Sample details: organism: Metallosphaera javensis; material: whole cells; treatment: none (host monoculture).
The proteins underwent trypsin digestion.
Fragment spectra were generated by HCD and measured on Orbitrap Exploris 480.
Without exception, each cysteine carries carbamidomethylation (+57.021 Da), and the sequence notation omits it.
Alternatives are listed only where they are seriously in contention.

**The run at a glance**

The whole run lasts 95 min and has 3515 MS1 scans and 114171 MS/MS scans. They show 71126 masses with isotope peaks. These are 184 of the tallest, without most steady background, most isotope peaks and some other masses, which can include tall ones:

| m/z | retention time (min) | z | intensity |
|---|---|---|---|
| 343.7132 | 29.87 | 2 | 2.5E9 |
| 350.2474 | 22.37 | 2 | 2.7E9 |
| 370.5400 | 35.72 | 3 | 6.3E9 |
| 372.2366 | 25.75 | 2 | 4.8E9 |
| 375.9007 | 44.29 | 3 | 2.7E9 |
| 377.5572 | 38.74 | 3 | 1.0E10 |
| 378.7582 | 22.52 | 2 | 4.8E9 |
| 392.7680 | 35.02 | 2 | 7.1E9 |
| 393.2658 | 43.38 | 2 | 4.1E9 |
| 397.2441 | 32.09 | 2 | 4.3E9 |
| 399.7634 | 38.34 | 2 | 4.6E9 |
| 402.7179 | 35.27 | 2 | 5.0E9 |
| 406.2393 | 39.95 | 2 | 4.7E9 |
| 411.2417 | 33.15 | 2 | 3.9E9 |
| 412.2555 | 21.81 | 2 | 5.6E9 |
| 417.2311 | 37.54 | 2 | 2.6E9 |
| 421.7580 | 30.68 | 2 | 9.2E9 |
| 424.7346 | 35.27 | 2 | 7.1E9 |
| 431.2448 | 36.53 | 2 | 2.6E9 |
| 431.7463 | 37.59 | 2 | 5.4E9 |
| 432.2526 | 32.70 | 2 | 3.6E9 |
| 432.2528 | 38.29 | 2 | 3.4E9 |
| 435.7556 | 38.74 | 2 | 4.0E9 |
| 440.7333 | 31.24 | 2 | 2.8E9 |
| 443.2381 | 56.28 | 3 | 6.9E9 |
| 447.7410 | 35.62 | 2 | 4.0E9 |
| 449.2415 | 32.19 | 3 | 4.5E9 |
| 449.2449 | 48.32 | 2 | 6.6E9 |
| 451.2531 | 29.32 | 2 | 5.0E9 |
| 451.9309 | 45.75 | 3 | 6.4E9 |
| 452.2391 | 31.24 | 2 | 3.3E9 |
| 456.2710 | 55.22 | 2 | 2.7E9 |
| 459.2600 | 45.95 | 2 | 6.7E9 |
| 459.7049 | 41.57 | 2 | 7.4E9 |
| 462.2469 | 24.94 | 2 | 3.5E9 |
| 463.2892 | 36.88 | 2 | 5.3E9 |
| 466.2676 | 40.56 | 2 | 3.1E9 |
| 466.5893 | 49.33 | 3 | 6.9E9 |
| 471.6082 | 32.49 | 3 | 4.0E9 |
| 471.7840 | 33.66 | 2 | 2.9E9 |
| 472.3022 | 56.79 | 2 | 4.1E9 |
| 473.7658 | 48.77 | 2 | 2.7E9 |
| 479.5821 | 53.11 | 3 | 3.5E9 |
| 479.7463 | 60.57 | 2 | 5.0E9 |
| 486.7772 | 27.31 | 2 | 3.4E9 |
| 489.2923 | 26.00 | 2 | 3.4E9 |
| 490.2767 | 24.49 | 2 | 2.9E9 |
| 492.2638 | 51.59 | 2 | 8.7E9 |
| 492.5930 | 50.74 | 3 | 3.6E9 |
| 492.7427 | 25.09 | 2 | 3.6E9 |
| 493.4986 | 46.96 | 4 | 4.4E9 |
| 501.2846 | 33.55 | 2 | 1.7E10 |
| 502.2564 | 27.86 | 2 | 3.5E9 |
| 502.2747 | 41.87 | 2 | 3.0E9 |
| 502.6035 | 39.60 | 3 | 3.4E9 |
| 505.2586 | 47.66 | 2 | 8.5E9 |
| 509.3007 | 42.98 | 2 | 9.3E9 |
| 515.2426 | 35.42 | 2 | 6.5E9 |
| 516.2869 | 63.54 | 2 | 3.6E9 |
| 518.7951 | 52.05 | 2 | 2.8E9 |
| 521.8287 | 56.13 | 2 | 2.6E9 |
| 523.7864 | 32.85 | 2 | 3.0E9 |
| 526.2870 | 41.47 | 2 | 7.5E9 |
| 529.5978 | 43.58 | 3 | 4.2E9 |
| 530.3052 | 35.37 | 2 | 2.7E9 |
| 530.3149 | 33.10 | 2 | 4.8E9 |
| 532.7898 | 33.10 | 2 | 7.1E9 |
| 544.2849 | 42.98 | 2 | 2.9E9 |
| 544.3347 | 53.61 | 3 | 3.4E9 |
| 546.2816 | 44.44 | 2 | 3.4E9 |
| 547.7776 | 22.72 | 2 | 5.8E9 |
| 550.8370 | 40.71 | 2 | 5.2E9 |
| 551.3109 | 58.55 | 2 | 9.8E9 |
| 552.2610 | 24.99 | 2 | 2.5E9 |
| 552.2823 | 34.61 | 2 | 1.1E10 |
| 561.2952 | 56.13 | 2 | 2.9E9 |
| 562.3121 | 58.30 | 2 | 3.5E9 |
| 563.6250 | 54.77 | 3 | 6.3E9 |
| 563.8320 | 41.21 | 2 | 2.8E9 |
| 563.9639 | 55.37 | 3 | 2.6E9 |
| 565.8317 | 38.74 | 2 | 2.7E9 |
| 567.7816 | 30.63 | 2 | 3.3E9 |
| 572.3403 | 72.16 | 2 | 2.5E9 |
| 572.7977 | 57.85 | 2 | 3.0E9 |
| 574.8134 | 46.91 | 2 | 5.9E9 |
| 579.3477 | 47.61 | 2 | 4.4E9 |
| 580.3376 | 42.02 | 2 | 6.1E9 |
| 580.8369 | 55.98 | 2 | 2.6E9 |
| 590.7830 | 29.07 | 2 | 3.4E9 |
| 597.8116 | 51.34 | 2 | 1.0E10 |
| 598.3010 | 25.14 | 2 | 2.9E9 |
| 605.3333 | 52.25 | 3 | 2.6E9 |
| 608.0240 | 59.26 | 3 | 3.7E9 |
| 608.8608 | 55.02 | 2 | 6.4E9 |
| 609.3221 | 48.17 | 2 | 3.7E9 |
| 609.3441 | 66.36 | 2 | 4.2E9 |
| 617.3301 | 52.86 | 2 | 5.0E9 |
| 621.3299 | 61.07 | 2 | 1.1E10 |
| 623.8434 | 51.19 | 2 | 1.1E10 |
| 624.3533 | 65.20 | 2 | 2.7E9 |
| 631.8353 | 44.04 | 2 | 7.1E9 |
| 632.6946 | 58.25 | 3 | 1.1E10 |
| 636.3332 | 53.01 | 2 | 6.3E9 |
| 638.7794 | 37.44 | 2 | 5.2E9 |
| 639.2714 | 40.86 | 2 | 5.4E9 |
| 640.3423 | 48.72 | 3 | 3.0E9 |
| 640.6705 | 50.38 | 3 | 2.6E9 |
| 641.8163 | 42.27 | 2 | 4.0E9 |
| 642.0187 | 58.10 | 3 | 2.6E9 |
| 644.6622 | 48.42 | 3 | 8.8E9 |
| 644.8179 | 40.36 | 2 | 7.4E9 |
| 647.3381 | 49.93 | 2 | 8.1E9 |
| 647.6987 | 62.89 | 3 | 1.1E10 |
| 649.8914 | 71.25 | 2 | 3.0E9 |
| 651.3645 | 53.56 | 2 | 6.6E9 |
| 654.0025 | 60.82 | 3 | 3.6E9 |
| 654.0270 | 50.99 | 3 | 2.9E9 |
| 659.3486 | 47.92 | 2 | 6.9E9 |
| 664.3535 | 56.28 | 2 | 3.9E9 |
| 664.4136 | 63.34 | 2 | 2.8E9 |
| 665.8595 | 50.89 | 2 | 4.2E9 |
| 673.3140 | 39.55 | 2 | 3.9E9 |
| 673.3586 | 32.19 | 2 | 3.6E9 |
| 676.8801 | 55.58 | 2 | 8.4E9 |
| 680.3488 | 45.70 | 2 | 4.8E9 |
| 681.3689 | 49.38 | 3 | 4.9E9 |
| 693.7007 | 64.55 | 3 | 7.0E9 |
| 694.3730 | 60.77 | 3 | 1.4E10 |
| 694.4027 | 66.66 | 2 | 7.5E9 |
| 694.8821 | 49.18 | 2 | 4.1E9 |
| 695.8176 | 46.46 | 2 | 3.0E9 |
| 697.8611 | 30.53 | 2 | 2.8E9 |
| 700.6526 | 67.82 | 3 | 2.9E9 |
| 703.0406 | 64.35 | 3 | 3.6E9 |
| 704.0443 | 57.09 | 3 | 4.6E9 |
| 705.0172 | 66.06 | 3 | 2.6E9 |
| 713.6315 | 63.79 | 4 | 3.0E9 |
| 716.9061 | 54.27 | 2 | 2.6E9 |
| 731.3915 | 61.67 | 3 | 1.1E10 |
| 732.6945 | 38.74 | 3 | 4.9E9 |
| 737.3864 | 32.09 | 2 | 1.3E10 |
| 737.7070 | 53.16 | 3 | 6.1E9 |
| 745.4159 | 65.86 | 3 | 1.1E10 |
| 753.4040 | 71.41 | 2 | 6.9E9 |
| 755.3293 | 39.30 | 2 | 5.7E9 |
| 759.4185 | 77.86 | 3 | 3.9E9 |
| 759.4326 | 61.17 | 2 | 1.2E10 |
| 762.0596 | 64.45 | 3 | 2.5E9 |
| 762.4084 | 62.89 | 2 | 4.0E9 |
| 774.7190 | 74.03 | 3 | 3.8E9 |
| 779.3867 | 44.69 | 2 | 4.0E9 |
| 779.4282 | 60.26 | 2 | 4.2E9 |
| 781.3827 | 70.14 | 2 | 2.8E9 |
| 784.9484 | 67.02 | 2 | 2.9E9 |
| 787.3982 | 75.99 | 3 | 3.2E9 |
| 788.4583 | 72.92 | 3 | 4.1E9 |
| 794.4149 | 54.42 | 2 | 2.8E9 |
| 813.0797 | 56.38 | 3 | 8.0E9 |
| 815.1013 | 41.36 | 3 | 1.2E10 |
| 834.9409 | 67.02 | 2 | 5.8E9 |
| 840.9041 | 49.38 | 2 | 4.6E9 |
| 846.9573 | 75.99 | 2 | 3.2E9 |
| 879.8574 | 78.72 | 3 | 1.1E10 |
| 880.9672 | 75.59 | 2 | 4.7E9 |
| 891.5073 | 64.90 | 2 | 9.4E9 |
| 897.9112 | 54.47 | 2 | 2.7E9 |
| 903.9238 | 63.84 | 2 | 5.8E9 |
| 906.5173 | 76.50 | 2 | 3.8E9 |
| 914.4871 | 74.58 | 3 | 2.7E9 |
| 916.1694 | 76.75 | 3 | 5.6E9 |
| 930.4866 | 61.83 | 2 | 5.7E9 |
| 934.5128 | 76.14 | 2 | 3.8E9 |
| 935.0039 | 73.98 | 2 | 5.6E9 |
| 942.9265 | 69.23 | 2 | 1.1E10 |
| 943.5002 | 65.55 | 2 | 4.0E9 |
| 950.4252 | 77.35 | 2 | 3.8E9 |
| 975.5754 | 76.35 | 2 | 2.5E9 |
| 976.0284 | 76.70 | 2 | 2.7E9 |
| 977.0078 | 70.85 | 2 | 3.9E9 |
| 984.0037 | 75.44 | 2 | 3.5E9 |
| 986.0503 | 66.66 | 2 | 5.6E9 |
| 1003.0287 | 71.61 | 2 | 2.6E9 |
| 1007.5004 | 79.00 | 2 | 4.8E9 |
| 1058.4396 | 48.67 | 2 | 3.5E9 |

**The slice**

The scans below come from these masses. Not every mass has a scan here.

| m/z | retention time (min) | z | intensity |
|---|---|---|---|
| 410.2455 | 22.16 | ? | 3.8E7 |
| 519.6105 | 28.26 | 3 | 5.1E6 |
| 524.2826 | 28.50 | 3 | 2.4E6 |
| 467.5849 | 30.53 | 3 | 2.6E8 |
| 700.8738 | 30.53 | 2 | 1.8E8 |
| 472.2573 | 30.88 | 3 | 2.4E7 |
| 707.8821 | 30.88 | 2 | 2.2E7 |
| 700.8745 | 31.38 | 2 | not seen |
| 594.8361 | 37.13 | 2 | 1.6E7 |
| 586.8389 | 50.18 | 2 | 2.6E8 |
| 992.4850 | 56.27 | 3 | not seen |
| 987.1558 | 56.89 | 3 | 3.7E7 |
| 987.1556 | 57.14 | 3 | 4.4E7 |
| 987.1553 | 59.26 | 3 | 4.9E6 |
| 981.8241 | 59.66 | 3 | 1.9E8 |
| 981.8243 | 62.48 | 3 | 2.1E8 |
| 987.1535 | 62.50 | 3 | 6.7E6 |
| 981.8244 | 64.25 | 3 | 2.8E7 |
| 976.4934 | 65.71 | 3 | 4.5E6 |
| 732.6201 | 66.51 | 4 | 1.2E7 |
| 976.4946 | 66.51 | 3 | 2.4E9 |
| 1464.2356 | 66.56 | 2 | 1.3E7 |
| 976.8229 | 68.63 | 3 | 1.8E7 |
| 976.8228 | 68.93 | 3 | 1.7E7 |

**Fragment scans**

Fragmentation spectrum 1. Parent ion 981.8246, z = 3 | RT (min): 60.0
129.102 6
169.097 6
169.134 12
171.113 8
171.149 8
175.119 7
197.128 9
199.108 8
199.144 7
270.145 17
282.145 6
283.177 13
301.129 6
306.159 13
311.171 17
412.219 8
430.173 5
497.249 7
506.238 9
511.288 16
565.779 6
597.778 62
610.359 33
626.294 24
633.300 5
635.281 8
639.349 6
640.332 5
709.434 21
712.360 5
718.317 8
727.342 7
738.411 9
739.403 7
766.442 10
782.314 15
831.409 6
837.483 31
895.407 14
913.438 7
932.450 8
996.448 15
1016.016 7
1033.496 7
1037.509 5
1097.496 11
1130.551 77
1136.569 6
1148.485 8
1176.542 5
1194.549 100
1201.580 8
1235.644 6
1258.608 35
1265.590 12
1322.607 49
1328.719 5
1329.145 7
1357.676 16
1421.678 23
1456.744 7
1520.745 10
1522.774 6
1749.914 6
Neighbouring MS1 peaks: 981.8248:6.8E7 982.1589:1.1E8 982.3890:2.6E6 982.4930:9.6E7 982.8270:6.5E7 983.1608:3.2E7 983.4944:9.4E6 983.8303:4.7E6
Ranking:
- VSTPVNWEPGKEVVVGAPTTLM[Oxidation]EAEMR (secure)
Peak assignments:
169.097 → b2-H2O
169.134 → int PV-CO
171.113 → int TP-CO
171.149 → int VV-CO
175.119 → y1
197.128 → int PV
199.108 → int TP
199.144 → int VV
270.145 → b3-H2O
283.177 → int PGK
301.129 → int NW
306.159 → y2
311.171 → int PVN
412.219 → int TPVN
430.173 → int NWE
497.249 → int PVNW
506.238 → y4
511.288 → int PGKEV
565.779 → y10-CH4SO 2+
597.778 → y10 2+
610.359 → int PGKEVV
626.294 → int PVNWE
633.300 → y11 2+
635.281 → y5
712.360 → b13 2+
718.317 → y6-CH4SO
782.314 → y6
895.407 → y7
913.438 → b8
932.450 → y8-CH4SO
996.448 → y8
1016.016 → y19 2+
1033.496 → y9-CH4SO
1097.496 → y9
1130.551 → y10-CH4SO
1176.542 → y10-H2O
1194.549 → y10
1201.580 → y11-CH4SO
1258.608 → y12-CH4SO
1265.590 → y11
1322.607 → y12
1357.676 → y13-CH4SO
1421.678 → y13
1456.744 → y14-CH4SO
1520.745 → y14
1749.914 → b17

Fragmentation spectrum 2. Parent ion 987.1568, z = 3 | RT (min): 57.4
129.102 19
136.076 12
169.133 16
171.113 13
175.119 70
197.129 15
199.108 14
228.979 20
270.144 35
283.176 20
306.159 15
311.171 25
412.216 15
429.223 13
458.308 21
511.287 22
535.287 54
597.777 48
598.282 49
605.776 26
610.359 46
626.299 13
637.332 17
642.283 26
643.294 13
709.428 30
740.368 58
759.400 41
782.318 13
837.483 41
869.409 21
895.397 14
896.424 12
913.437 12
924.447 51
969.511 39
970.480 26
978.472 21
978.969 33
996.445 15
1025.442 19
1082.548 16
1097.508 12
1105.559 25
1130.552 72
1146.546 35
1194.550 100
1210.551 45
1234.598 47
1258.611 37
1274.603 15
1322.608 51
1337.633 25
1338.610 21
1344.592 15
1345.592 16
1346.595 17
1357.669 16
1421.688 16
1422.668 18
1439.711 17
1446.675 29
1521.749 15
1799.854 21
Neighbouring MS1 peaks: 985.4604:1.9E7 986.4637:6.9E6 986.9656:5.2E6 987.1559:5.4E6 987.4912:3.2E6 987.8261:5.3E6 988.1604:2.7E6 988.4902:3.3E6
Ranking:
- VSTPVNWEPGKEVVVGAPTTLM[Dioxidation]EAEMR (outside chance)
Peak assignments:
175.119 → y1
270.144 → b3-H2O
306.159 → y2
605.776 → y10 2+
896.424 → b8-NH3
913.437 → b8
1210.551 → y10
1338.610 → y12
1421.688 → y26-H2O 2+

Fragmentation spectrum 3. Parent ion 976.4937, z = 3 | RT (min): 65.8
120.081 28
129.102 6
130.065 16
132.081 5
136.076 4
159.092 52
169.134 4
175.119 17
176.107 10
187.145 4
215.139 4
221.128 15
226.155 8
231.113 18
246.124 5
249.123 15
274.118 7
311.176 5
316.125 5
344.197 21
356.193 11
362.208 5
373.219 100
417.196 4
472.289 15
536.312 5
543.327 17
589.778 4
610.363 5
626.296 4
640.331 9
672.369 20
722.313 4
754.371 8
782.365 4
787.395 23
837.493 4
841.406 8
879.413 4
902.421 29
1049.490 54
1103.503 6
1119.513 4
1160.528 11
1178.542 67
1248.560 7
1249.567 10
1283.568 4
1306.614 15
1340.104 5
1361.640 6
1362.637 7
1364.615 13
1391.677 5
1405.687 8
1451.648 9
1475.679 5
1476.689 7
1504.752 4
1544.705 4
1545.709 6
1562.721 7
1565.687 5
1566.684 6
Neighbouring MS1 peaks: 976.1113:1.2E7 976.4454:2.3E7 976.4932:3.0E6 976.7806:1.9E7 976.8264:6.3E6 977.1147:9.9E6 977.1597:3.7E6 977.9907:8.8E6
Relative to scan 1, this peptide measures about 15.99 Da lighter. The peaks in common include scan 1's y1. Shifted by that mass, divided by the ion's charge: that scan's y7 to 879.413, y10 to 1178.542, y10 2+ to 589.778, y12 to 1306.614, y13 to 1405.687.
Ranking:
- VSTPVNWEPGKEVVVGAPTTLMEAEMR (probable)
Peak assignments:
159.092 → imm. W
175.119 → y1
417.196 → y3-H2O
589.778 → y10 2+
626.296 → int PVNWE
879.413 → y7
1049.490 → b10-H2O
1160.528 → y10-H2O
1178.542 → y10
1249.567 → y11
1306.614 → y12
1405.687 → y13
1504.752 → y14

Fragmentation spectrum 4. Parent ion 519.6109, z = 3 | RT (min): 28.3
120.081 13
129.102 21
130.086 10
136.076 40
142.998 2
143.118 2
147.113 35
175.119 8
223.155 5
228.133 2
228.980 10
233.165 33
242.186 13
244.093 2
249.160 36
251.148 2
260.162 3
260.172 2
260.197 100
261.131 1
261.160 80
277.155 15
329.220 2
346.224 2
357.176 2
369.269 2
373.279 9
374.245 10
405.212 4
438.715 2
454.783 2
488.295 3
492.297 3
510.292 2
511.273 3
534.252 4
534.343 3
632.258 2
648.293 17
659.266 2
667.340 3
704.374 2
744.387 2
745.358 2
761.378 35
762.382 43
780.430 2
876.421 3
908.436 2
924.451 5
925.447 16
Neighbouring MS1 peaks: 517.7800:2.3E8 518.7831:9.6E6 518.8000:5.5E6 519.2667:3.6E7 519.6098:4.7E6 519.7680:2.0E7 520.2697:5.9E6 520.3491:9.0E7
Ranking:
- HILVAFDGSENAKR (probable)
Peak assignments:
120.081 → imm. F
175.119 → y1
223.155 → a2
251.148 → b2
346.224 → b3-H2O
374.245 → y3
438.715 → y8 2+
488.295 → y4
534.343 → b5
704.374 → y6
761.378 → y7
876.421 → y8

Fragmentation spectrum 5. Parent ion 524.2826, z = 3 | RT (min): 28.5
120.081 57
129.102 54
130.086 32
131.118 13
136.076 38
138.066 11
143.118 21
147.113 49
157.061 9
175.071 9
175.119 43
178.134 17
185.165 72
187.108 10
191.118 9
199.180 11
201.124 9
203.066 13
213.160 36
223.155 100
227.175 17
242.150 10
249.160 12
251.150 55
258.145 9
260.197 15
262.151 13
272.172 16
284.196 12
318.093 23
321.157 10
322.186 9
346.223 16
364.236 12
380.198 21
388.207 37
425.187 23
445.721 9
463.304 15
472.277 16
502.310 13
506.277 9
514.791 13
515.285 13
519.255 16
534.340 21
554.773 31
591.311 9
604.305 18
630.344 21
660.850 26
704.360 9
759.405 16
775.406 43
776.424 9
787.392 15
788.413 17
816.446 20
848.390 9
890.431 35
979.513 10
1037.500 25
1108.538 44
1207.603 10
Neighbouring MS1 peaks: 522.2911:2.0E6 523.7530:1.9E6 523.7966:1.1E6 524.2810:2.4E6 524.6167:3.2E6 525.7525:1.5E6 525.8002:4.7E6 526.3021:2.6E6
Compared with scan 4, this peptide measures about 14.02 Da heavier. Recurring here: that scan's b2, b5 and y1. Moved by the same mass, divided by the ion's charge: that scan's y4 to 502.310, y7 to 775.406, y8 to 890.431, y8 2+ to 445.721.
Ranking:
- HILVAFDGSENAK[Methyl]R (probable)
Peak assignments:
120.081 → imm. F
175.119 → y1
185.165 → int LV-CO
199.180 → int IL-CO
213.160 → int LV
223.155 → a2
227.175 → int IL
251.150 → b2
284.196 → int LVA
346.223 → b3-H2O
364.236 → b3
388.207 → y7 2+
445.721 → y8 2+
463.304 → b4
502.310 → y4
519.255 → y9 2+
534.340 → b5
554.773 → y10 2+
604.305 → y11 2+
660.850 → y12 2+
775.406 → y7
890.431 → y8
1037.500 → y9
1108.538 → y10
1207.603 → y11

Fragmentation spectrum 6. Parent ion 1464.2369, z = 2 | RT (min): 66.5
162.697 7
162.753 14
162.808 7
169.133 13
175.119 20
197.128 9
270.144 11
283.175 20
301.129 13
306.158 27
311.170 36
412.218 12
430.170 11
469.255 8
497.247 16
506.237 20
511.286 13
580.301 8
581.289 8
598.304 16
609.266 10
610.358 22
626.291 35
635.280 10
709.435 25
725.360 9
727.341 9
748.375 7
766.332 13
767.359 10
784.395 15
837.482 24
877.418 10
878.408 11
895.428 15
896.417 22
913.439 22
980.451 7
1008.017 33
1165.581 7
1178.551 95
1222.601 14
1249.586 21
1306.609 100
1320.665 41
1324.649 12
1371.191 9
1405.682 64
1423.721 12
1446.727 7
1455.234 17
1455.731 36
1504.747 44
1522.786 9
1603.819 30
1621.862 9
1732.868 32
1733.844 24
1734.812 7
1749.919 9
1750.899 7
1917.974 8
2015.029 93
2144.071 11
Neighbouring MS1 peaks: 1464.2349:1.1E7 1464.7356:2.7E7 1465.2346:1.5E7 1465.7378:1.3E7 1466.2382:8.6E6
Same neutral mass as scan 3, in a different charge state. Shared peaks include scan 3's y1, y10, y11, y12, y13 and y14.
Ranking:
- VSTPVNWEPGKEVVVGAPTTLMEAEMR (secure)
Peak assignments:
169.133 → int PV-CO
175.119 → y1
197.128 → int PV
270.144 → b3-H2O
283.175 → int PGK
301.129 → int NW
306.158 → y2
311.170 → int PVN
412.218 → int TPVN
430.170 → int NWE
497.247 → int PVNW
506.237 → y4
511.286 → int PGKEV
581.289 → b6-NH3
610.358 → int PGKEVV
626.291 → int PVNWE
635.280 → y5
784.395 → b7
895.428 → b8-H2O
896.417 → b8-NH3
913.439 → b8
980.451 → y8
1008.017 → y19 2+
1165.581 → y21 2+
1178.551 → y10
1222.601 → y22 2+
1249.586 → y11
1306.609 → y12
1320.665 → y24 2+
1324.649 → b12
1371.191 → y25 2+
1405.682 → y13
1423.721 → b13
1455.234 → p-H2O 2+
1455.731 → p-NH3 2+
1504.747 → y14
1522.786 → b14
1603.819 → y15
1621.862 → b15
1732.868 → y16
1749.919 → b17
1917.974 → y18
2015.029 → y19
2144.071 → y20

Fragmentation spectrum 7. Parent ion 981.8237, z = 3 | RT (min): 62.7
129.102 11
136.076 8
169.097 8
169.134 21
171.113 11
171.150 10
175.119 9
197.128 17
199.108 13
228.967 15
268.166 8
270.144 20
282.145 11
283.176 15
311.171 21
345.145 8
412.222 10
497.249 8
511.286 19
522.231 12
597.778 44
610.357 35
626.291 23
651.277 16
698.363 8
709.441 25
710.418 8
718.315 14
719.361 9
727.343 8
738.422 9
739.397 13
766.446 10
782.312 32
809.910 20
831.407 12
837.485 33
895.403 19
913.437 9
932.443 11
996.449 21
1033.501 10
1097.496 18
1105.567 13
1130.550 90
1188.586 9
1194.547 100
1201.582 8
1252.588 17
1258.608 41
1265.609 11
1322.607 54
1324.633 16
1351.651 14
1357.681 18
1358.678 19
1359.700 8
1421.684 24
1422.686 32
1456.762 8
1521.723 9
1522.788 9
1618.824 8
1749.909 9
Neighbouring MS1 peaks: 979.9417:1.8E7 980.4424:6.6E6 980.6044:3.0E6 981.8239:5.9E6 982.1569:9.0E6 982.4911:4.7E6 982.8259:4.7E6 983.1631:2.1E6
The same precursor as scan 1, but 3 min later. A modification may sit on another residue here, which would move the fragments between the two sites. Recurring here: that scan's y7, y8, y9, y10, y10 2+, y11, y12 and y13.
Ranking:
- VSTPVNWEPGKEVVVGAPTTLMEAEM[Oxidation]R (secure)
Peak assignments:
169.097 → b2-H2O
175.119 → y1
270.144 → b3-H2O
283.176 → int PGK
311.171 → int PVN
412.222 → int TPVN
497.249 → int PVNW
511.286 → int PGKEV
522.231 → y4
597.778 → y10 2+
610.357 → int PGKEVV
626.291 → int PVNWE
651.277 → y5
718.315 → y6-CH4SO
782.312 → y6
831.407 → y7-CH4SO
895.403 → y7
913.437 → b8
932.443 → y8-CH4SO
996.449 → y8
1033.501 → y9-CH4SO
1097.496 → y9
1130.550 → y10-CH4SO
1194.547 → y10
1201.582 → y11-CH4SO
1258.608 → y12-CH4SO
1265.609 → y11
1322.607 → y12
1324.633 → b12
1357.681 → y13-CH4SO
1358.678 → y13-CH4SO isotope
1421.684 → y13
1422.686 → y26 2+
1522.788 → b14
1749.909 → b17

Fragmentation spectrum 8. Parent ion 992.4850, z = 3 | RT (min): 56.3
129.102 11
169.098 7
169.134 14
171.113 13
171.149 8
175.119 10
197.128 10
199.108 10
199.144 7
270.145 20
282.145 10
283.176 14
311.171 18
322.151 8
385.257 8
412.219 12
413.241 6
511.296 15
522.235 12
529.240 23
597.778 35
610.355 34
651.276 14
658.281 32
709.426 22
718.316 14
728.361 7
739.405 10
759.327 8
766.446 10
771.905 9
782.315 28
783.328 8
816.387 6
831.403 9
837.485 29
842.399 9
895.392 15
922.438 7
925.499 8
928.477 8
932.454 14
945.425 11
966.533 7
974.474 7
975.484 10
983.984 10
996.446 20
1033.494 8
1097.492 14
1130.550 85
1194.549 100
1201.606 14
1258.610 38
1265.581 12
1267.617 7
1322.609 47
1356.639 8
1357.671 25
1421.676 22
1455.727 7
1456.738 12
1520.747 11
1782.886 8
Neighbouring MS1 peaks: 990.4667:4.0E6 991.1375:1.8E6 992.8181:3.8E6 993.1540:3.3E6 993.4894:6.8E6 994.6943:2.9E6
Relative to scan 1, the neutral mass is about 31.98 Da heavier. Shared peaks include scan 1's y8, y9, y10, y10 2+, y11, y12, y13 and y14. Moved by the same mass, divided by the ion's charge: that scan's b8 to 945.425, b13 2+ to 728.361.
Ranking:
- VSTPVNW[Dioxidation]EPGKEVVVGAPTTLMEAEM[Oxidation]R (probable)
Peak assignments:
169.098 → b2-H2O
175.119 → y1
270.145 → b3-H2O
283.176 → int PGK
311.171 → int PVN
322.151 → y2
412.219 → int TPVN
413.241 → int PTTL
522.235 → y4
529.240 → int PVNW[Dioxidation]
597.778 → y10 2+
610.355 → int PGKEVV
651.276 → y5
658.281 → int PVNW[Dioxidation]E
718.316 → y6-CH4SO
728.361 → b13 2+
782.315 → y6
816.387 → b7
831.403 → y7-CH4SO
895.392 → y7
932.454 → y8-CH4SO
945.425 → b8
996.446 → y8
1033.494 → y9-CH4SO
1097.492 → y9
1130.550 → y10-CH4SO
1194.549 → y10
1258.610 → y12-CH4SO
1265.581 → y11
1322.609 → y12
1356.639 → b12
1357.671 → y13-CH4SO
1421.676 → y13
1455.727 → b13
1456.738 → y14-CH4SO
1520.747 → y14

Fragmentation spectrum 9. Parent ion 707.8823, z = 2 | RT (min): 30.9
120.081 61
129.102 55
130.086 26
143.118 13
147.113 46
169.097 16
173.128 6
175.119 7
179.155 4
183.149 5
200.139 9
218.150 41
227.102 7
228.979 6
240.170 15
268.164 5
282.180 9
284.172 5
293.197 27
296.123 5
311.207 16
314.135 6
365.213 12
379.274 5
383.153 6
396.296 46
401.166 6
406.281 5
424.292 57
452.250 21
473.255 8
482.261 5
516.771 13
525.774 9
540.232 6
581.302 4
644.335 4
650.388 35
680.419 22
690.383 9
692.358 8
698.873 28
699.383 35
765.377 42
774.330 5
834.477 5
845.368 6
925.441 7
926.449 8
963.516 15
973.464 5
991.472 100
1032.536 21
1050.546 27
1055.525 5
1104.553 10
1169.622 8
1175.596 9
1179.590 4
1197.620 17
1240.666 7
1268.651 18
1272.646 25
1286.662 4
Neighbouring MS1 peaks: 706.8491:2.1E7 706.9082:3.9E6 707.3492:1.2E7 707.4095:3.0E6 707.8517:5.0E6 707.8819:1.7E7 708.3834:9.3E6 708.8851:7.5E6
Ranking:
- K[Methyl]PAIPEPSESFAK (probable)
Peak assignments:
120.081 → imm. F
129.102 → y1-H2O
130.086 → y1-NH3
147.113 → y1
169.097 → int PA
200.139 → y2-H2O
218.150 → y2
227.102 → int PE
240.170 → b2
282.180 → int PAI
293.197 → b3-H2O
296.123 → int EPS-H2O
311.207 → b3
314.135 → int EPS
396.296 → a4
401.166 → int PSES
406.281 → b4-H2O
424.292 → b4
452.250 → y4
473.255 → b9-H2O 2+
482.261 → b9 2+
516.771 → b10-H2O 2+
525.774 → b10 2+
540.232 → int PEPSE
650.388 → b6
698.873 → p-H2O 2+
765.377 → y7
834.477 → b8
963.516 → b9
973.464 → y9-H2O
991.472 → y9
1032.536 → b10-H2O
1050.546 → b10
1104.553 → y10
1169.622 → a11
1175.596 → y11
1197.620 → b11
1268.651 → b12
1272.646 → y12

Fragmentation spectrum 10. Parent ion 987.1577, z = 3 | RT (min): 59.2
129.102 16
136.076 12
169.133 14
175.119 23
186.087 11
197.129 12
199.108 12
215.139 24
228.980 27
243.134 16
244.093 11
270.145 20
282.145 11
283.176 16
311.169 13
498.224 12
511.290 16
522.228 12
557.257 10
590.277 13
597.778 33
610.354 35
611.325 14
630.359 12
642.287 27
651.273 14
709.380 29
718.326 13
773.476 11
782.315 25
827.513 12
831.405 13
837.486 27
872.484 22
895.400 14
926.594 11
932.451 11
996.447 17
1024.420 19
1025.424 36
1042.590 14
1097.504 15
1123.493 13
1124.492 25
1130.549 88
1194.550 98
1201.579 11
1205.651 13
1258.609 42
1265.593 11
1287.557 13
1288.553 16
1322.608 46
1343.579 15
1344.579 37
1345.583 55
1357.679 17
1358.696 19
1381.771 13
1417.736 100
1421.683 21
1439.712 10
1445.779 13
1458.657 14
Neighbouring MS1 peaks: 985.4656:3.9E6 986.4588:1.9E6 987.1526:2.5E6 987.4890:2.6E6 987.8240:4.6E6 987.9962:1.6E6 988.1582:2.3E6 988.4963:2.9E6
Ranking:
- VSTPVNWEP[Oxidation]GKEVVVGAPTTLMEAEM[Oxidation]R (outside chance)
- VSTPVNW[Oxidation]EPGKEVVVGAPTTLMEAEM[Oxidation]R (outside chance)
Same sequence; the site is what is uncertain.
Peak assignments (first sequence):
175.119 → y1
270.145 → b3-H2O
311.169 → int PVN
522.228 → y4
597.778 → y10 2+
651.273 → y5
782.315 → y6
831.405 → y7-CH4SO
895.400 → y7
932.451 → y8-CH4SO
996.447 → y8
1097.504 → y9
1130.549 → y10-CH4SO
1194.550 → y10
1258.609 → y12-CH4SO
1265.593 → y11
1322.608 → y12
1357.679 → y13-CH4SO
1421.683 → y13
1439.712 → b13

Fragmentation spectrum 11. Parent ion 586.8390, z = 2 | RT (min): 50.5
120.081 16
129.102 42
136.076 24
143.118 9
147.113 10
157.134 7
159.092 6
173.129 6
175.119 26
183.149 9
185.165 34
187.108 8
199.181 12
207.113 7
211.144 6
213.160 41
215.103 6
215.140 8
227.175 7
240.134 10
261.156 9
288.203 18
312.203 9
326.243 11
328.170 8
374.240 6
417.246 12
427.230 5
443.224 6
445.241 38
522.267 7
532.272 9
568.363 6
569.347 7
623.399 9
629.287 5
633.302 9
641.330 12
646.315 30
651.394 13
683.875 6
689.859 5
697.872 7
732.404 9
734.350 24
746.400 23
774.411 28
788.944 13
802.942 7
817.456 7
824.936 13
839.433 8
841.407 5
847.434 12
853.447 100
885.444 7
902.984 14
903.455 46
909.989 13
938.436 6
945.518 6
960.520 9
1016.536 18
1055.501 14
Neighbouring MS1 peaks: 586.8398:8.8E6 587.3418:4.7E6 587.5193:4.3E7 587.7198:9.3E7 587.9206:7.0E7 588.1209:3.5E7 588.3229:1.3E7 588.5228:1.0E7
Ranking:
- VILITGMPGSGK (secure)
Peak assignments:
129.102 → y1-H2O
147.113 → y1
185.165 → a2
187.108 → y2-NH3
213.160 → b2
326.243 → b3
427.230 → y5-H2O
445.241 → y5
633.302 → y7
734.350 → y8
847.434 → y9
960.520 → y10
Further peaks fit a co-eluting peptide: LGNRPLLSEEREPLVDVIEKNDEIR/5 at m/z 587.52, with y1 175.119, y2 288.203, y3 417.246, y4 532.272, y5 646.315, b6 651.394, y6 774.411, y7 903.455, y8 1016.536

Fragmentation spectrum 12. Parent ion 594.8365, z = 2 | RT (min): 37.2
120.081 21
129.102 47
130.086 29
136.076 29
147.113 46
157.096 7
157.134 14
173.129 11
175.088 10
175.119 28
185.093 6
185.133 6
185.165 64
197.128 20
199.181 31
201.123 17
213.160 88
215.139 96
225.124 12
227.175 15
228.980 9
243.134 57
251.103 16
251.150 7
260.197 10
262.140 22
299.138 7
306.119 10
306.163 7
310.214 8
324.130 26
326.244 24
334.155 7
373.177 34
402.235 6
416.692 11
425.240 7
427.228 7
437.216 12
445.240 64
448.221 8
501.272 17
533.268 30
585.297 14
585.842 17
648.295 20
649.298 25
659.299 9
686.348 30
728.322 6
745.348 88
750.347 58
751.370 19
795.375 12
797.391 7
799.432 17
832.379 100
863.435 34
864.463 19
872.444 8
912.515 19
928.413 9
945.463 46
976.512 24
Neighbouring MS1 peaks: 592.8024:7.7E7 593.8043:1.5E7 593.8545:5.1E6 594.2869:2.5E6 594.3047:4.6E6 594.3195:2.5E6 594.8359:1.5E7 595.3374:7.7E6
Compared with scan 11, this peptide measures about 15.99 Da heavier. Shared peaks include that scan's b2, b3, y1 and y5. Shifted by that mass: that scan's y7 to 649.298, y8 to 750.347, y9 to 863.435, y10 to 976.512.
Ranking:
- VILITGM[Oxidation]PGSGK (secure)
Peak assignments:
129.102 → y1-H2O
130.086 → y1-NH3
147.113 → y1
185.165 → a2
213.160 → b2
299.138 → int PGSG
326.244 → b3
427.228 → y5-H2O
445.240 → y5
585.297 → y7-CH4SO
649.298 → y7
686.348 → y8-CH4SO
750.347 → y8
799.432 → y9-CH4SO
863.435 → y9
912.515 → y10-CH4SO
976.512 → y10

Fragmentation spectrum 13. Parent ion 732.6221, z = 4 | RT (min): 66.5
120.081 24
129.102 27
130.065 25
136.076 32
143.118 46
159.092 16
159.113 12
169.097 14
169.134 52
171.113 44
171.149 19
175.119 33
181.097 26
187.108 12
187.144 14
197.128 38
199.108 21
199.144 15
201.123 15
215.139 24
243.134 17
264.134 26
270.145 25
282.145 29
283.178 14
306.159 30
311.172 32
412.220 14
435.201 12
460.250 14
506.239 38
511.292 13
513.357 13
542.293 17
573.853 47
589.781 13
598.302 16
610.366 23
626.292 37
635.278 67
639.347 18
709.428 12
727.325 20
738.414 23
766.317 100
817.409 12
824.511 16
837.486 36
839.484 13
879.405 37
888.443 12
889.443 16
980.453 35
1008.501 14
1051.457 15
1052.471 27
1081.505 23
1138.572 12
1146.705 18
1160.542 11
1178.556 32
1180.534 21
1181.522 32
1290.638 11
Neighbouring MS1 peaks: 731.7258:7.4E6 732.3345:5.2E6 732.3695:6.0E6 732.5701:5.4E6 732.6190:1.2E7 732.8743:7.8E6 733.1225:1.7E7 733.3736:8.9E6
The same neutral mass as scan 3, in a different charge state. Recurring here: scan 3's y1, y7, y10 and y10 2+.
Ranking:
- VSTPVNWEPGKEVVVGAPTTLMEAEMR (probable)
Peak assignments:
159.092 → imm. W
159.113 → a2
169.097 → b2-H2O
175.119 → y1
187.108 → b2
270.145 → b3-H2O
283.178 → int PGK
306.159 → y2
311.172 → int PVN
412.220 → int TPVN
435.201 → y3
506.239 → y4
589.781 → y10 2+
626.292 → int PVNWE
635.278 → y5
766.317 → y6
879.405 → y7
980.453 → y8
1081.505 → y9
1160.542 → y10-H2O
1178.556 → y10

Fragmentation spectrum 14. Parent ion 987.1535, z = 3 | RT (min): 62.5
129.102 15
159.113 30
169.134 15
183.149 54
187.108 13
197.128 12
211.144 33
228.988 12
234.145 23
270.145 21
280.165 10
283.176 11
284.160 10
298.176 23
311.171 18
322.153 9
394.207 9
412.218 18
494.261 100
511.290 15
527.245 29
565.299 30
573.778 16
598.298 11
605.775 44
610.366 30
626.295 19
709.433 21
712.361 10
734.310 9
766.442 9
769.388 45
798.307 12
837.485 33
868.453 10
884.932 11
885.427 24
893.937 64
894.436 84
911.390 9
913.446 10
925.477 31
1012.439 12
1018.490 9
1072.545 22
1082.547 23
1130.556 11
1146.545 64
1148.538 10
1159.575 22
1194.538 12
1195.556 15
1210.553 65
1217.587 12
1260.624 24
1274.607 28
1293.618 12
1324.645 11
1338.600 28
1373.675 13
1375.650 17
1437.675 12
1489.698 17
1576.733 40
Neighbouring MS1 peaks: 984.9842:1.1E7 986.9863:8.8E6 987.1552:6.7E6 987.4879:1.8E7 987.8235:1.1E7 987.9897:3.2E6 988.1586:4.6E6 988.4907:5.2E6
Relative to scan 1, the neutral mass is about 15.99 Da heavier. Shared peaks include that scan's b8 and b13 2+. Moved by the same mass: that scan's y2 to 322.153, y6 to 798.307, y7 to 911.390, y8 to 1012.439, y10 to 1210.553.
Ranking:
- VSTPVNWEPGKEVVVGAPTTLM[Oxidation]EAEM[Oxidation]R (probable)
Peak assignments:
159.113 → a2
187.108 → b2
270.145 → b3-H2O
322.153 → y2
573.778 → y10-CH4SO 2+
598.298 → b11 2+
605.775 → y10 2+
712.361 → b13 2+
734.310 → y6-CH4SO
798.307 → y6
911.390 → y7
913.446 → b8
1012.439 → y8
1146.545 → y10-CH4SO
1210.553 → y10
1217.587 → y11-CH4SO
1274.607 → y12-CH4SO
1324.645 → b12
1338.600 → y12
1373.675 → y13-CH4SO
1437.675 → y13
Further peaks fit a co-eluting peptide: SVPLSNDTSFGVGFAPYSK/2 at m/z 986.99, with y2 234.145, b3 284.160, y4 494.261, y5 565.299, y7 769.388, y8 868.453, y9 925.477, y10 1072.545, y11 1159.575, y12 1260.624, y13 1375.650, y14 1489.698, y15 1576.733

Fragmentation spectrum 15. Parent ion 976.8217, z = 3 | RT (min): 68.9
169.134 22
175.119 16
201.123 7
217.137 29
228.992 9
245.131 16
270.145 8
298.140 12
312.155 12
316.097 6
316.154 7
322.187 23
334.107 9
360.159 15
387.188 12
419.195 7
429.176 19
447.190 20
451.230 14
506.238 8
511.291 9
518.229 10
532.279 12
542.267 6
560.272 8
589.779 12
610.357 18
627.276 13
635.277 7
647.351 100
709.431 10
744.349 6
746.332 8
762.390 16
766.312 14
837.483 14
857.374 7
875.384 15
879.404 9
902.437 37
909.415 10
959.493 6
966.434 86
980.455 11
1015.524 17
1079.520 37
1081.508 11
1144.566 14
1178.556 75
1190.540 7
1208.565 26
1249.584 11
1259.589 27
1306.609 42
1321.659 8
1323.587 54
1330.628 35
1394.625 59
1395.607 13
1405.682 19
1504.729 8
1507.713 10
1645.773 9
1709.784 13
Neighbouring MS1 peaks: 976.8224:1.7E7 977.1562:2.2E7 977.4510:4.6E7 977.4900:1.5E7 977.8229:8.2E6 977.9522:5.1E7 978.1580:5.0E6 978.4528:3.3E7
Compared with scan 13, the neutral mass is about 0.98 Da heavier. The peaks in common include that scan's y4, y5, y6, y7, y8, y9, y10 and y10 2+.
Ranking:
- VSTPVN[Deamidated]WEPGKEVVVGAPTTLMEAEMR (probable)
Peak assignments:
175.119 → y1
270.145 → b3-H2O
312.155 → int PVN[Deamidated]
506.238 → y4
589.779 → y10 2+
610.357 → int PGKEVV
627.276 → int PVN[Deamidated]WE
635.277 → y5
762.390 → b14 2+
766.312 → y6
879.404 → y7
959.493 → y18 2+
980.455 → y8
1081.508 → y9
1178.556 → y10
1249.584 → y11
1306.609 → y12
1405.682 → y13
1504.729 → y14

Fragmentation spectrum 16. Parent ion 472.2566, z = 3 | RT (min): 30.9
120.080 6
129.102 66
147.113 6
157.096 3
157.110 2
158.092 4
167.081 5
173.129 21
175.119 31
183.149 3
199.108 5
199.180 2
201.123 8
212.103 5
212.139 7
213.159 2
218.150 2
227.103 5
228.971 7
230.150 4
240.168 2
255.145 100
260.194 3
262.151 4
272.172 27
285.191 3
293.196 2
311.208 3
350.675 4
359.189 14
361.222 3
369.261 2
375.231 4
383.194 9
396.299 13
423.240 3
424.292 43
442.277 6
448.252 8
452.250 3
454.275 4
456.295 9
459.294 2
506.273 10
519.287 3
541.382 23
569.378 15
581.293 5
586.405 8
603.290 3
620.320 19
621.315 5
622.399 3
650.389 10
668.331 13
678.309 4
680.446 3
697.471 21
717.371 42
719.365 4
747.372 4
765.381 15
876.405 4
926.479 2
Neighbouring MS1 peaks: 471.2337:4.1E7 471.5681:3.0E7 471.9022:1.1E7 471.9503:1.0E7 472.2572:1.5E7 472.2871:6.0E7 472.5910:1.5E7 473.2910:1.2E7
Same neutral mass as scan 9, in a different charge state and at about the same time. Recurring here: that scan's b2, b3, b4, b6, y1, y2, y4 and y7.
Ranking:
- K[Methyl]PAIPEPSESFAK (favoured)
Peak assignments:
120.080 → imm. F
129.102 → y1-H2O
147.113 → y1
201.123 → y2-NH3
218.150 → y2
240.168 → b2
293.196 → b3-H2O
311.208 → b3
383.194 → y7 2+
396.299 → a4
424.292 → b4
452.250 → y4
581.293 → y5
650.389 → b6
668.331 → y6
747.372 → y7-H2O
765.381 → y7
876.405 → y8-H2O

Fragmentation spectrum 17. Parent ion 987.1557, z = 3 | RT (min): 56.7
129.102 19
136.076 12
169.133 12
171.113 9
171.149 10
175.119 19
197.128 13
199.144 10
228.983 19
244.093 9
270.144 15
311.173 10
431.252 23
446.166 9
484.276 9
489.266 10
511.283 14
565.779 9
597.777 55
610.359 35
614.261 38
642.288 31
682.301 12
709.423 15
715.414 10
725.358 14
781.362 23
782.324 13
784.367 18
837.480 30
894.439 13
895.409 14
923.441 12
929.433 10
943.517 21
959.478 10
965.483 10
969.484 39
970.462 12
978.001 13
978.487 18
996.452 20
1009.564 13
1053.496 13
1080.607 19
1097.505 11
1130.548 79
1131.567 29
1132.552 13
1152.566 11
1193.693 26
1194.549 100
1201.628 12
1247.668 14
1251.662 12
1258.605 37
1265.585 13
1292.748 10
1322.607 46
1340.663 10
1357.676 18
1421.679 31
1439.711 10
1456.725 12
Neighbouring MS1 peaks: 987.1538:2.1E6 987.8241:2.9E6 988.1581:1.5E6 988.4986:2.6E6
Ranking:
- VSTPVNW[Oxidation]EPGKEVVVGAPTTLM[Oxidation]EAEMR (uncertain)
- VSTPVNW[Oxidation]EPGKEVVVGAPTTLMEAEM[Oxidation]R (outside chance)
- VSTPVNWEP[Oxidation]GKEVVVGAPTTLM[Oxidation]EAEMR (outside chance)
Same sequence; the site is what is uncertain.
Peak assignments (first sequence):
175.119 → y1
270.144 → b3-H2O
311.173 → int PVN
446.166 → int NW[Oxidation]E
484.276 → b5
565.779 → y10-CH4SO 2+
597.777 → y10 2+
610.359 → int PGKEVV
642.288 → int PVNW[Oxidation]E
782.324 → y6
895.409 → y7
929.433 → b8
996.452 → y8
1097.505 → y9
1130.548 → y10-CH4SO
1194.549 → y10
1258.605 → y12-CH4SO
1265.585 → y11
1322.607 → y12
1340.663 → b12
1357.676 → y13-CH4SO
1421.679 → y13
1439.711 → b13

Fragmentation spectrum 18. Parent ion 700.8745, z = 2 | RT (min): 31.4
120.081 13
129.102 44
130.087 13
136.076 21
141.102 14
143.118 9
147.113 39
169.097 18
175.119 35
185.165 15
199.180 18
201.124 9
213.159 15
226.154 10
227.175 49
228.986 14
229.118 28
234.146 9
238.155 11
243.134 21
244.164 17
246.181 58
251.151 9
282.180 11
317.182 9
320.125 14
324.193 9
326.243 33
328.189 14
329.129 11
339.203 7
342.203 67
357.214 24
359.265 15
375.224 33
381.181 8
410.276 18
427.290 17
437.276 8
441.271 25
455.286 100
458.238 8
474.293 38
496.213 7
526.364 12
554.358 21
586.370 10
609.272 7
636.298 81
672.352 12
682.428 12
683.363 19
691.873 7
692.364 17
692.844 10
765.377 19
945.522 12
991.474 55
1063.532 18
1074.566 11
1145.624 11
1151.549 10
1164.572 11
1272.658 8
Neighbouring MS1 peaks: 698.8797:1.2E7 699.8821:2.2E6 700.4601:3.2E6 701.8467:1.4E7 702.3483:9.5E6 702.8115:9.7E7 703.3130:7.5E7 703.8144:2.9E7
Relative to scan 9, this peptide measures about 14.02 Da lighter. Recurring here: that scan's y1, y7, y9 and y12. Shifted by that mass: scan 9's b2 to 226.154, b4 to 410.276.
Ranking:
- KPAIPEPSESFAK (probable)
Peak assignments:
120.081 → imm. F
129.102 → y1-H2O
130.087 → y1-NH3
147.113 → y1
201.124 → y2-NH3
226.154 → b2
410.276 → b4
691.873 → p-H2O 2+
692.364 → p-NH3 2+
765.377 → y7
991.474 → y9
1272.658 → y12

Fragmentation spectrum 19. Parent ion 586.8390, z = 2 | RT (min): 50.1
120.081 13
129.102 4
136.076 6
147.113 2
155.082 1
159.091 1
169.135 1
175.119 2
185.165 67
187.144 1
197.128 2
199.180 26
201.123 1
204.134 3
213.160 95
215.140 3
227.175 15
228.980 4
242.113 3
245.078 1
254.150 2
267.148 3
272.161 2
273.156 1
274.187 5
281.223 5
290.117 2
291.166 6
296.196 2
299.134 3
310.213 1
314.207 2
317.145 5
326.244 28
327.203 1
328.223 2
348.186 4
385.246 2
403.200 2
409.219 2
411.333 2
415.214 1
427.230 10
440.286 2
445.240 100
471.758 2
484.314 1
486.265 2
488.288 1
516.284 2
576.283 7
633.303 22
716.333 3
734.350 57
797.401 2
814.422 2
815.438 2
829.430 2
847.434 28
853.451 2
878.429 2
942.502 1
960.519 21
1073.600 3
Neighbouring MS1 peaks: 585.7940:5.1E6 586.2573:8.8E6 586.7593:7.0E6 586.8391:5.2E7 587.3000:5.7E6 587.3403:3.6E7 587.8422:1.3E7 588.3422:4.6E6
The same precursor as scan 11 and at about the same time. Shared peaks include scan 11's b2, b3, y1, y5, y7, y8, y9 and y10.
Ranking:
- VILITGMPGSGK (secure)
Peak assignments:
129.102 → y1-H2O
147.113 → y1
155.082 → int PG
185.165 → a2
187.144 → int IT-CO
197.128 → int IT-H2O
199.180 → int IL-CO
204.134 → y2
213.160 → b2
215.140 → int IT
227.175 → int IL
242.113 → int PGS
254.150 → int ITG-H2O
272.161 → int ITG
273.156 → y3-H2O
290.117 → int TGM
291.166 → y3
299.134 → int PGSG
310.213 → int LIT-H2O
326.244 → b3
328.223 → int LIT
348.186 → y4
385.246 → int LITG
403.200 → int ITGM
415.214 → y9-H2O 2+
427.230 → y5-H2O
445.240 → y5
471.758 → y10-H2O 2+
576.283 → y6
633.303 → y7
716.333 → y8-H2O
734.350 → y8
829.430 → y9-H2O
847.434 → y9
942.502 → y10-H2O
960.519 → y10
1073.600 → y11

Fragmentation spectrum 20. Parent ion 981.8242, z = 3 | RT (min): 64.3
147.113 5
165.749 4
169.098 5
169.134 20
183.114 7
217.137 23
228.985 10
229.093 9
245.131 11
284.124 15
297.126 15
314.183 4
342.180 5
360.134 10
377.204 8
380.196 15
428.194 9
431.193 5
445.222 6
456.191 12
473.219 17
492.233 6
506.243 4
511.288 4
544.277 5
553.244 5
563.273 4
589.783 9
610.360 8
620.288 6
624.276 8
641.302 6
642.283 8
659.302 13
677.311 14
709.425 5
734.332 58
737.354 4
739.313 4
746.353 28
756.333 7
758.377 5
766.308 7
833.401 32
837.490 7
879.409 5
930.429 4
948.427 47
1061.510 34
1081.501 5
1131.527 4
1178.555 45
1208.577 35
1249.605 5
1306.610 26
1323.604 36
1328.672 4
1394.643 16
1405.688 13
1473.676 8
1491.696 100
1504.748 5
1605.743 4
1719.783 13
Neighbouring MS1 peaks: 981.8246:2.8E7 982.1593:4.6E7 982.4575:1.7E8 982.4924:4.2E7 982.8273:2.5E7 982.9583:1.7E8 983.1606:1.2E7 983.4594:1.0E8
Ranking:
- VSTPVNWEP[Oxidation]GKEVVVGAPTTLMEAEMR (outside chance)
- VSTPVNW[Oxidation]EPGKEVVVGAPTTLMEAEMR (outside chance)
Same sequence; the site is what is uncertain.
Peak assignments (first sequence):
169.098 → b2-H2O
431.193 → y7-H2O 2+
506.243 → y4
589.783 → y10 2+
766.308 → y6
879.409 → y7
1081.501 → y9
1178.555 → y10
1249.605 → y11
1306.610 → y12
1323.604 → b12-NH3
1328.672 → y24 2+
1405.688 → y13
1504.748 → y14

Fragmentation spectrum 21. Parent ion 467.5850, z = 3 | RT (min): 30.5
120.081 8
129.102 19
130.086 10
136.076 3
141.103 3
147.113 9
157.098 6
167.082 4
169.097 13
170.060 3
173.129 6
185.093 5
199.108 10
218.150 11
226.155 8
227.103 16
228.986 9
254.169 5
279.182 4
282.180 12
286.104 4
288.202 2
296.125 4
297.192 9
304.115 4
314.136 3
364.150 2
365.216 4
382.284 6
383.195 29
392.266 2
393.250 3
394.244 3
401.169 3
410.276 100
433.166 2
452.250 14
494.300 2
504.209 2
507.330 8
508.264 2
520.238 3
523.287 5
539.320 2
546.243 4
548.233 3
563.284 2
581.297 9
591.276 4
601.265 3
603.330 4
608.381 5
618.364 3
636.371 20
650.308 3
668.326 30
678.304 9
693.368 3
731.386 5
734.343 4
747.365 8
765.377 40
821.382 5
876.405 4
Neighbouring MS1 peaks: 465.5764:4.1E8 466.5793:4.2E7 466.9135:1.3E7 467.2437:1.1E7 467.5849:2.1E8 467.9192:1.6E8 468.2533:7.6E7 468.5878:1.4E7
Same neutral mass as scan 18, at another charge. Recurring here: scan 18's b2, b4, y1 and y7.
Ranking:
- KPAIPEPSESFAK (secure)
Peak assignments:
120.081 → imm. F
129.102 → y1-H2O
130.086 → y1-NH3
141.103 → int PA-CO
147.113 → y1
157.098 → int PS-CO
167.082 → int PS-H2O
169.097 → int PA
185.093 → int PS
199.108 → int PE-CO
218.150 → y2
226.155 → b2
227.103 → int PE
254.169 → b5 2+
279.182 → b3-H2O
282.180 → int PAI
286.104 → int SES-H2O
296.125 → int EPS-H2O
297.192 → b3
304.115 → int SES
314.136 → int EPS
364.150 → int ESF
365.216 → y3
382.284 → a4
383.195 → y7 2+
392.266 → b4-H2O
393.250 → b4-NH3
401.169 → int PSES
410.276 → b4
452.250 → y4
507.330 → b5
548.233 → int PSESF
563.284 → y5-H2O
581.297 → y5
608.381 → a6
618.364 → b6-H2O
636.371 → b6
650.308 → y6-H2O
668.326 → y6
747.365 → y7-H2O
765.377 → y7
876.405 → y8-H2O

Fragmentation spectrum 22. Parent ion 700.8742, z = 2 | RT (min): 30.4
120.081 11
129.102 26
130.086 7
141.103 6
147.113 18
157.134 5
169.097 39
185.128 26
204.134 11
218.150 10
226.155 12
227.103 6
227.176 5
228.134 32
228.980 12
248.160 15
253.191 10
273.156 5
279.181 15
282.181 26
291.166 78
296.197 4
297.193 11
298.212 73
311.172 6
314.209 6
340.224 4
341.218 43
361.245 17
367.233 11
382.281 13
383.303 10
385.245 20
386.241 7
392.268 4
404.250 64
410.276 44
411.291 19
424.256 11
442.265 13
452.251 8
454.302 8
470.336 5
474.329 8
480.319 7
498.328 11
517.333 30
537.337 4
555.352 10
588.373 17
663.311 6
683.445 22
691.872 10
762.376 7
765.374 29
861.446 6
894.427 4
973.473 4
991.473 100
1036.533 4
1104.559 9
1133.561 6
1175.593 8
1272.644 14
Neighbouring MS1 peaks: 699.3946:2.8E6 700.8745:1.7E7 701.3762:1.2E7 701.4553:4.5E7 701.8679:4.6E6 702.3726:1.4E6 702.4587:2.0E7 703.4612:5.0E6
Same precursor as scan 18. Recurring here: scan 18's b2, b4, y1, y7, y9 and y12.
Ranking:
- KPAIPEPSESFAK (secure)
Peak assignments:
120.081 → imm. F
129.102 → y1-H2O
130.086 → y1-NH3
147.113 → y1
218.150 → y2
226.155 → b2
279.181 → b3-H2O
282.181 → int PAI
297.193 → b3
382.281 → a4
392.268 → b4-H2O
410.276 → b4
452.251 → y4
691.872 → p-H2O 2+
765.374 → y7
894.427 → y8
973.473 → y9-H2O
991.473 → y9
1036.533 → b10
1104.559 → y10
1175.593 → y11
1272.644 → y12

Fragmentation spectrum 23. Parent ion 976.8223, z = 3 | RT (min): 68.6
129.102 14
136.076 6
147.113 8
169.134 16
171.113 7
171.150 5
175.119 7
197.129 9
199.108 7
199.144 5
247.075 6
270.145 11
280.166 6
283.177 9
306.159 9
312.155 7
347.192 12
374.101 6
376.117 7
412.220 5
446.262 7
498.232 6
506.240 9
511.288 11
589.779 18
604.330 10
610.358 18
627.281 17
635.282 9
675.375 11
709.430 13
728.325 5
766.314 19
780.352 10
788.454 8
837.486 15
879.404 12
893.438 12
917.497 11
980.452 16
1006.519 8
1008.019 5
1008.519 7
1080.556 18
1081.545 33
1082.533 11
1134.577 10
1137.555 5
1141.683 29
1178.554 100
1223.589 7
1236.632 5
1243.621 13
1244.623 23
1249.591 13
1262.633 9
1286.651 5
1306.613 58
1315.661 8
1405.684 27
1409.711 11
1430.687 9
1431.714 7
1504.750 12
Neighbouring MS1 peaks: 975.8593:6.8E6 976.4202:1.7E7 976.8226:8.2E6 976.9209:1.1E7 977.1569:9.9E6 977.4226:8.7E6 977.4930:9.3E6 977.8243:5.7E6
Same precursor as scan 15 and at about the same time. The peaks in common include that scan's y7, y8, y10, y10 2+, y11, y12, y13 and y14.
Ranking:
- VSTPVN[Deamidated]WEPGKEVVVGAPTTLMEAEMR (favoured)
- VSTPVNWEPGKEVVVGAPTTLMEAEMR at M+1 (outside chance)
The extra dalton could be deamidation or an isotope peak.
Peak assignments (first sequence):
175.119 → y1
270.145 → b3-H2O
283.177 → int PGK
306.159 → y2
312.155 → int PVN[Deamidated]
412.220 → int EPGK
498.232 → int PVN[Deamidated]W
506.240 → y4
511.288 → int PGKEV
589.779 → y10 2+
610.358 → int PGKEVV
627.281 → int PVN[Deamidated]WE
635.282 → y5
879.404 → y7
980.452 → y8
1008.019 → y19 2+
1008.519 → y19 2+ isotope
1178.554 → y10
1249.591 → y11
1306.613 → y12
1405.684 → y13
1504.750 → y14

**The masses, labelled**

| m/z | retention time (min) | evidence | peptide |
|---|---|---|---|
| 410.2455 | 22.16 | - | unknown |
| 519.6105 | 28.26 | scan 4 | HILVAFDGSENAKR |
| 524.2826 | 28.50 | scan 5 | HILVAFDGSENAK[Methyl]R |
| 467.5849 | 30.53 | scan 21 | KPAIPEPSESFAK |
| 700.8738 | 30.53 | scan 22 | KPAIPEPSESFAK |
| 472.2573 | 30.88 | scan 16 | K[Methyl]PAIPEPSESFAK (uncertain) |
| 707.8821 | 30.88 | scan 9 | K[Methyl]PAIPEPSESFAK |
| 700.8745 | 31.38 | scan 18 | KPAIPEPSESFAK |
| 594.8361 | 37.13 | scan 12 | VILITGM[Oxidation]PGSGK |
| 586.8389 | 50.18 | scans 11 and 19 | VILITGMPGSGK |
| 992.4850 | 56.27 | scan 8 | VSTPVNW[Dioxidation]EPGKEVVVGAPTTLMEAEM[Oxidation]R |
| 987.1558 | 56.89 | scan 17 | VSTPVNW[Oxidation]EPGKEVVVGAPTTLM[Oxidation]EAEMR (only a guess) |
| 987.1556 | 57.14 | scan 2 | VSTPVNWEPGKEVVVGAPTTLM[Dioxidation]EAEMR (only a guess) |
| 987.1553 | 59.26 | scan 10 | VSTPVNWEP[Oxidation]GKEVVVGAPTTLMEAEM[Oxidation]R (only a guess) |
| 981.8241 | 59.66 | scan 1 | VSTPVNWEPGKEVVVGAPTTLM[Oxidation]EAEMR |
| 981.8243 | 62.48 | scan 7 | VSTPVNWEPGKEVVVGAPTTLMEAEM[Oxidation]R |
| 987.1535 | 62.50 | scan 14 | VSTPVNWEPGKEVVVGAPTTLM[Oxidation]EAEM[Oxidation]R |
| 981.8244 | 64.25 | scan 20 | VSTPVNWEP[Oxidation]GKEVVVGAPTTLMEAEMR (only a guess) |
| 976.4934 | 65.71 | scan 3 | VSTPVNWEPGKEVVVGAPTTLMEAEMR |
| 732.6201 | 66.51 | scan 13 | VSTPVNWEPGKEVVVGAPTTLMEAEMR |
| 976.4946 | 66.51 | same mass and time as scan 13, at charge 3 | VSTPVNWEPGKEVVVGAPTTLMEAEMR |
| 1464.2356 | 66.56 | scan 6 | VSTPVNWEPGKEVVVGAPTTLMEAEMR |
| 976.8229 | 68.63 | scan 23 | VSTPVN[Deamidated]WEPGKEVVVGAPTTLMEAEMR (uncertain) |
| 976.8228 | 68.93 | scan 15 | VSTPVN[Deamidated]WEPGKEVVVGAPTTLMEAEMR |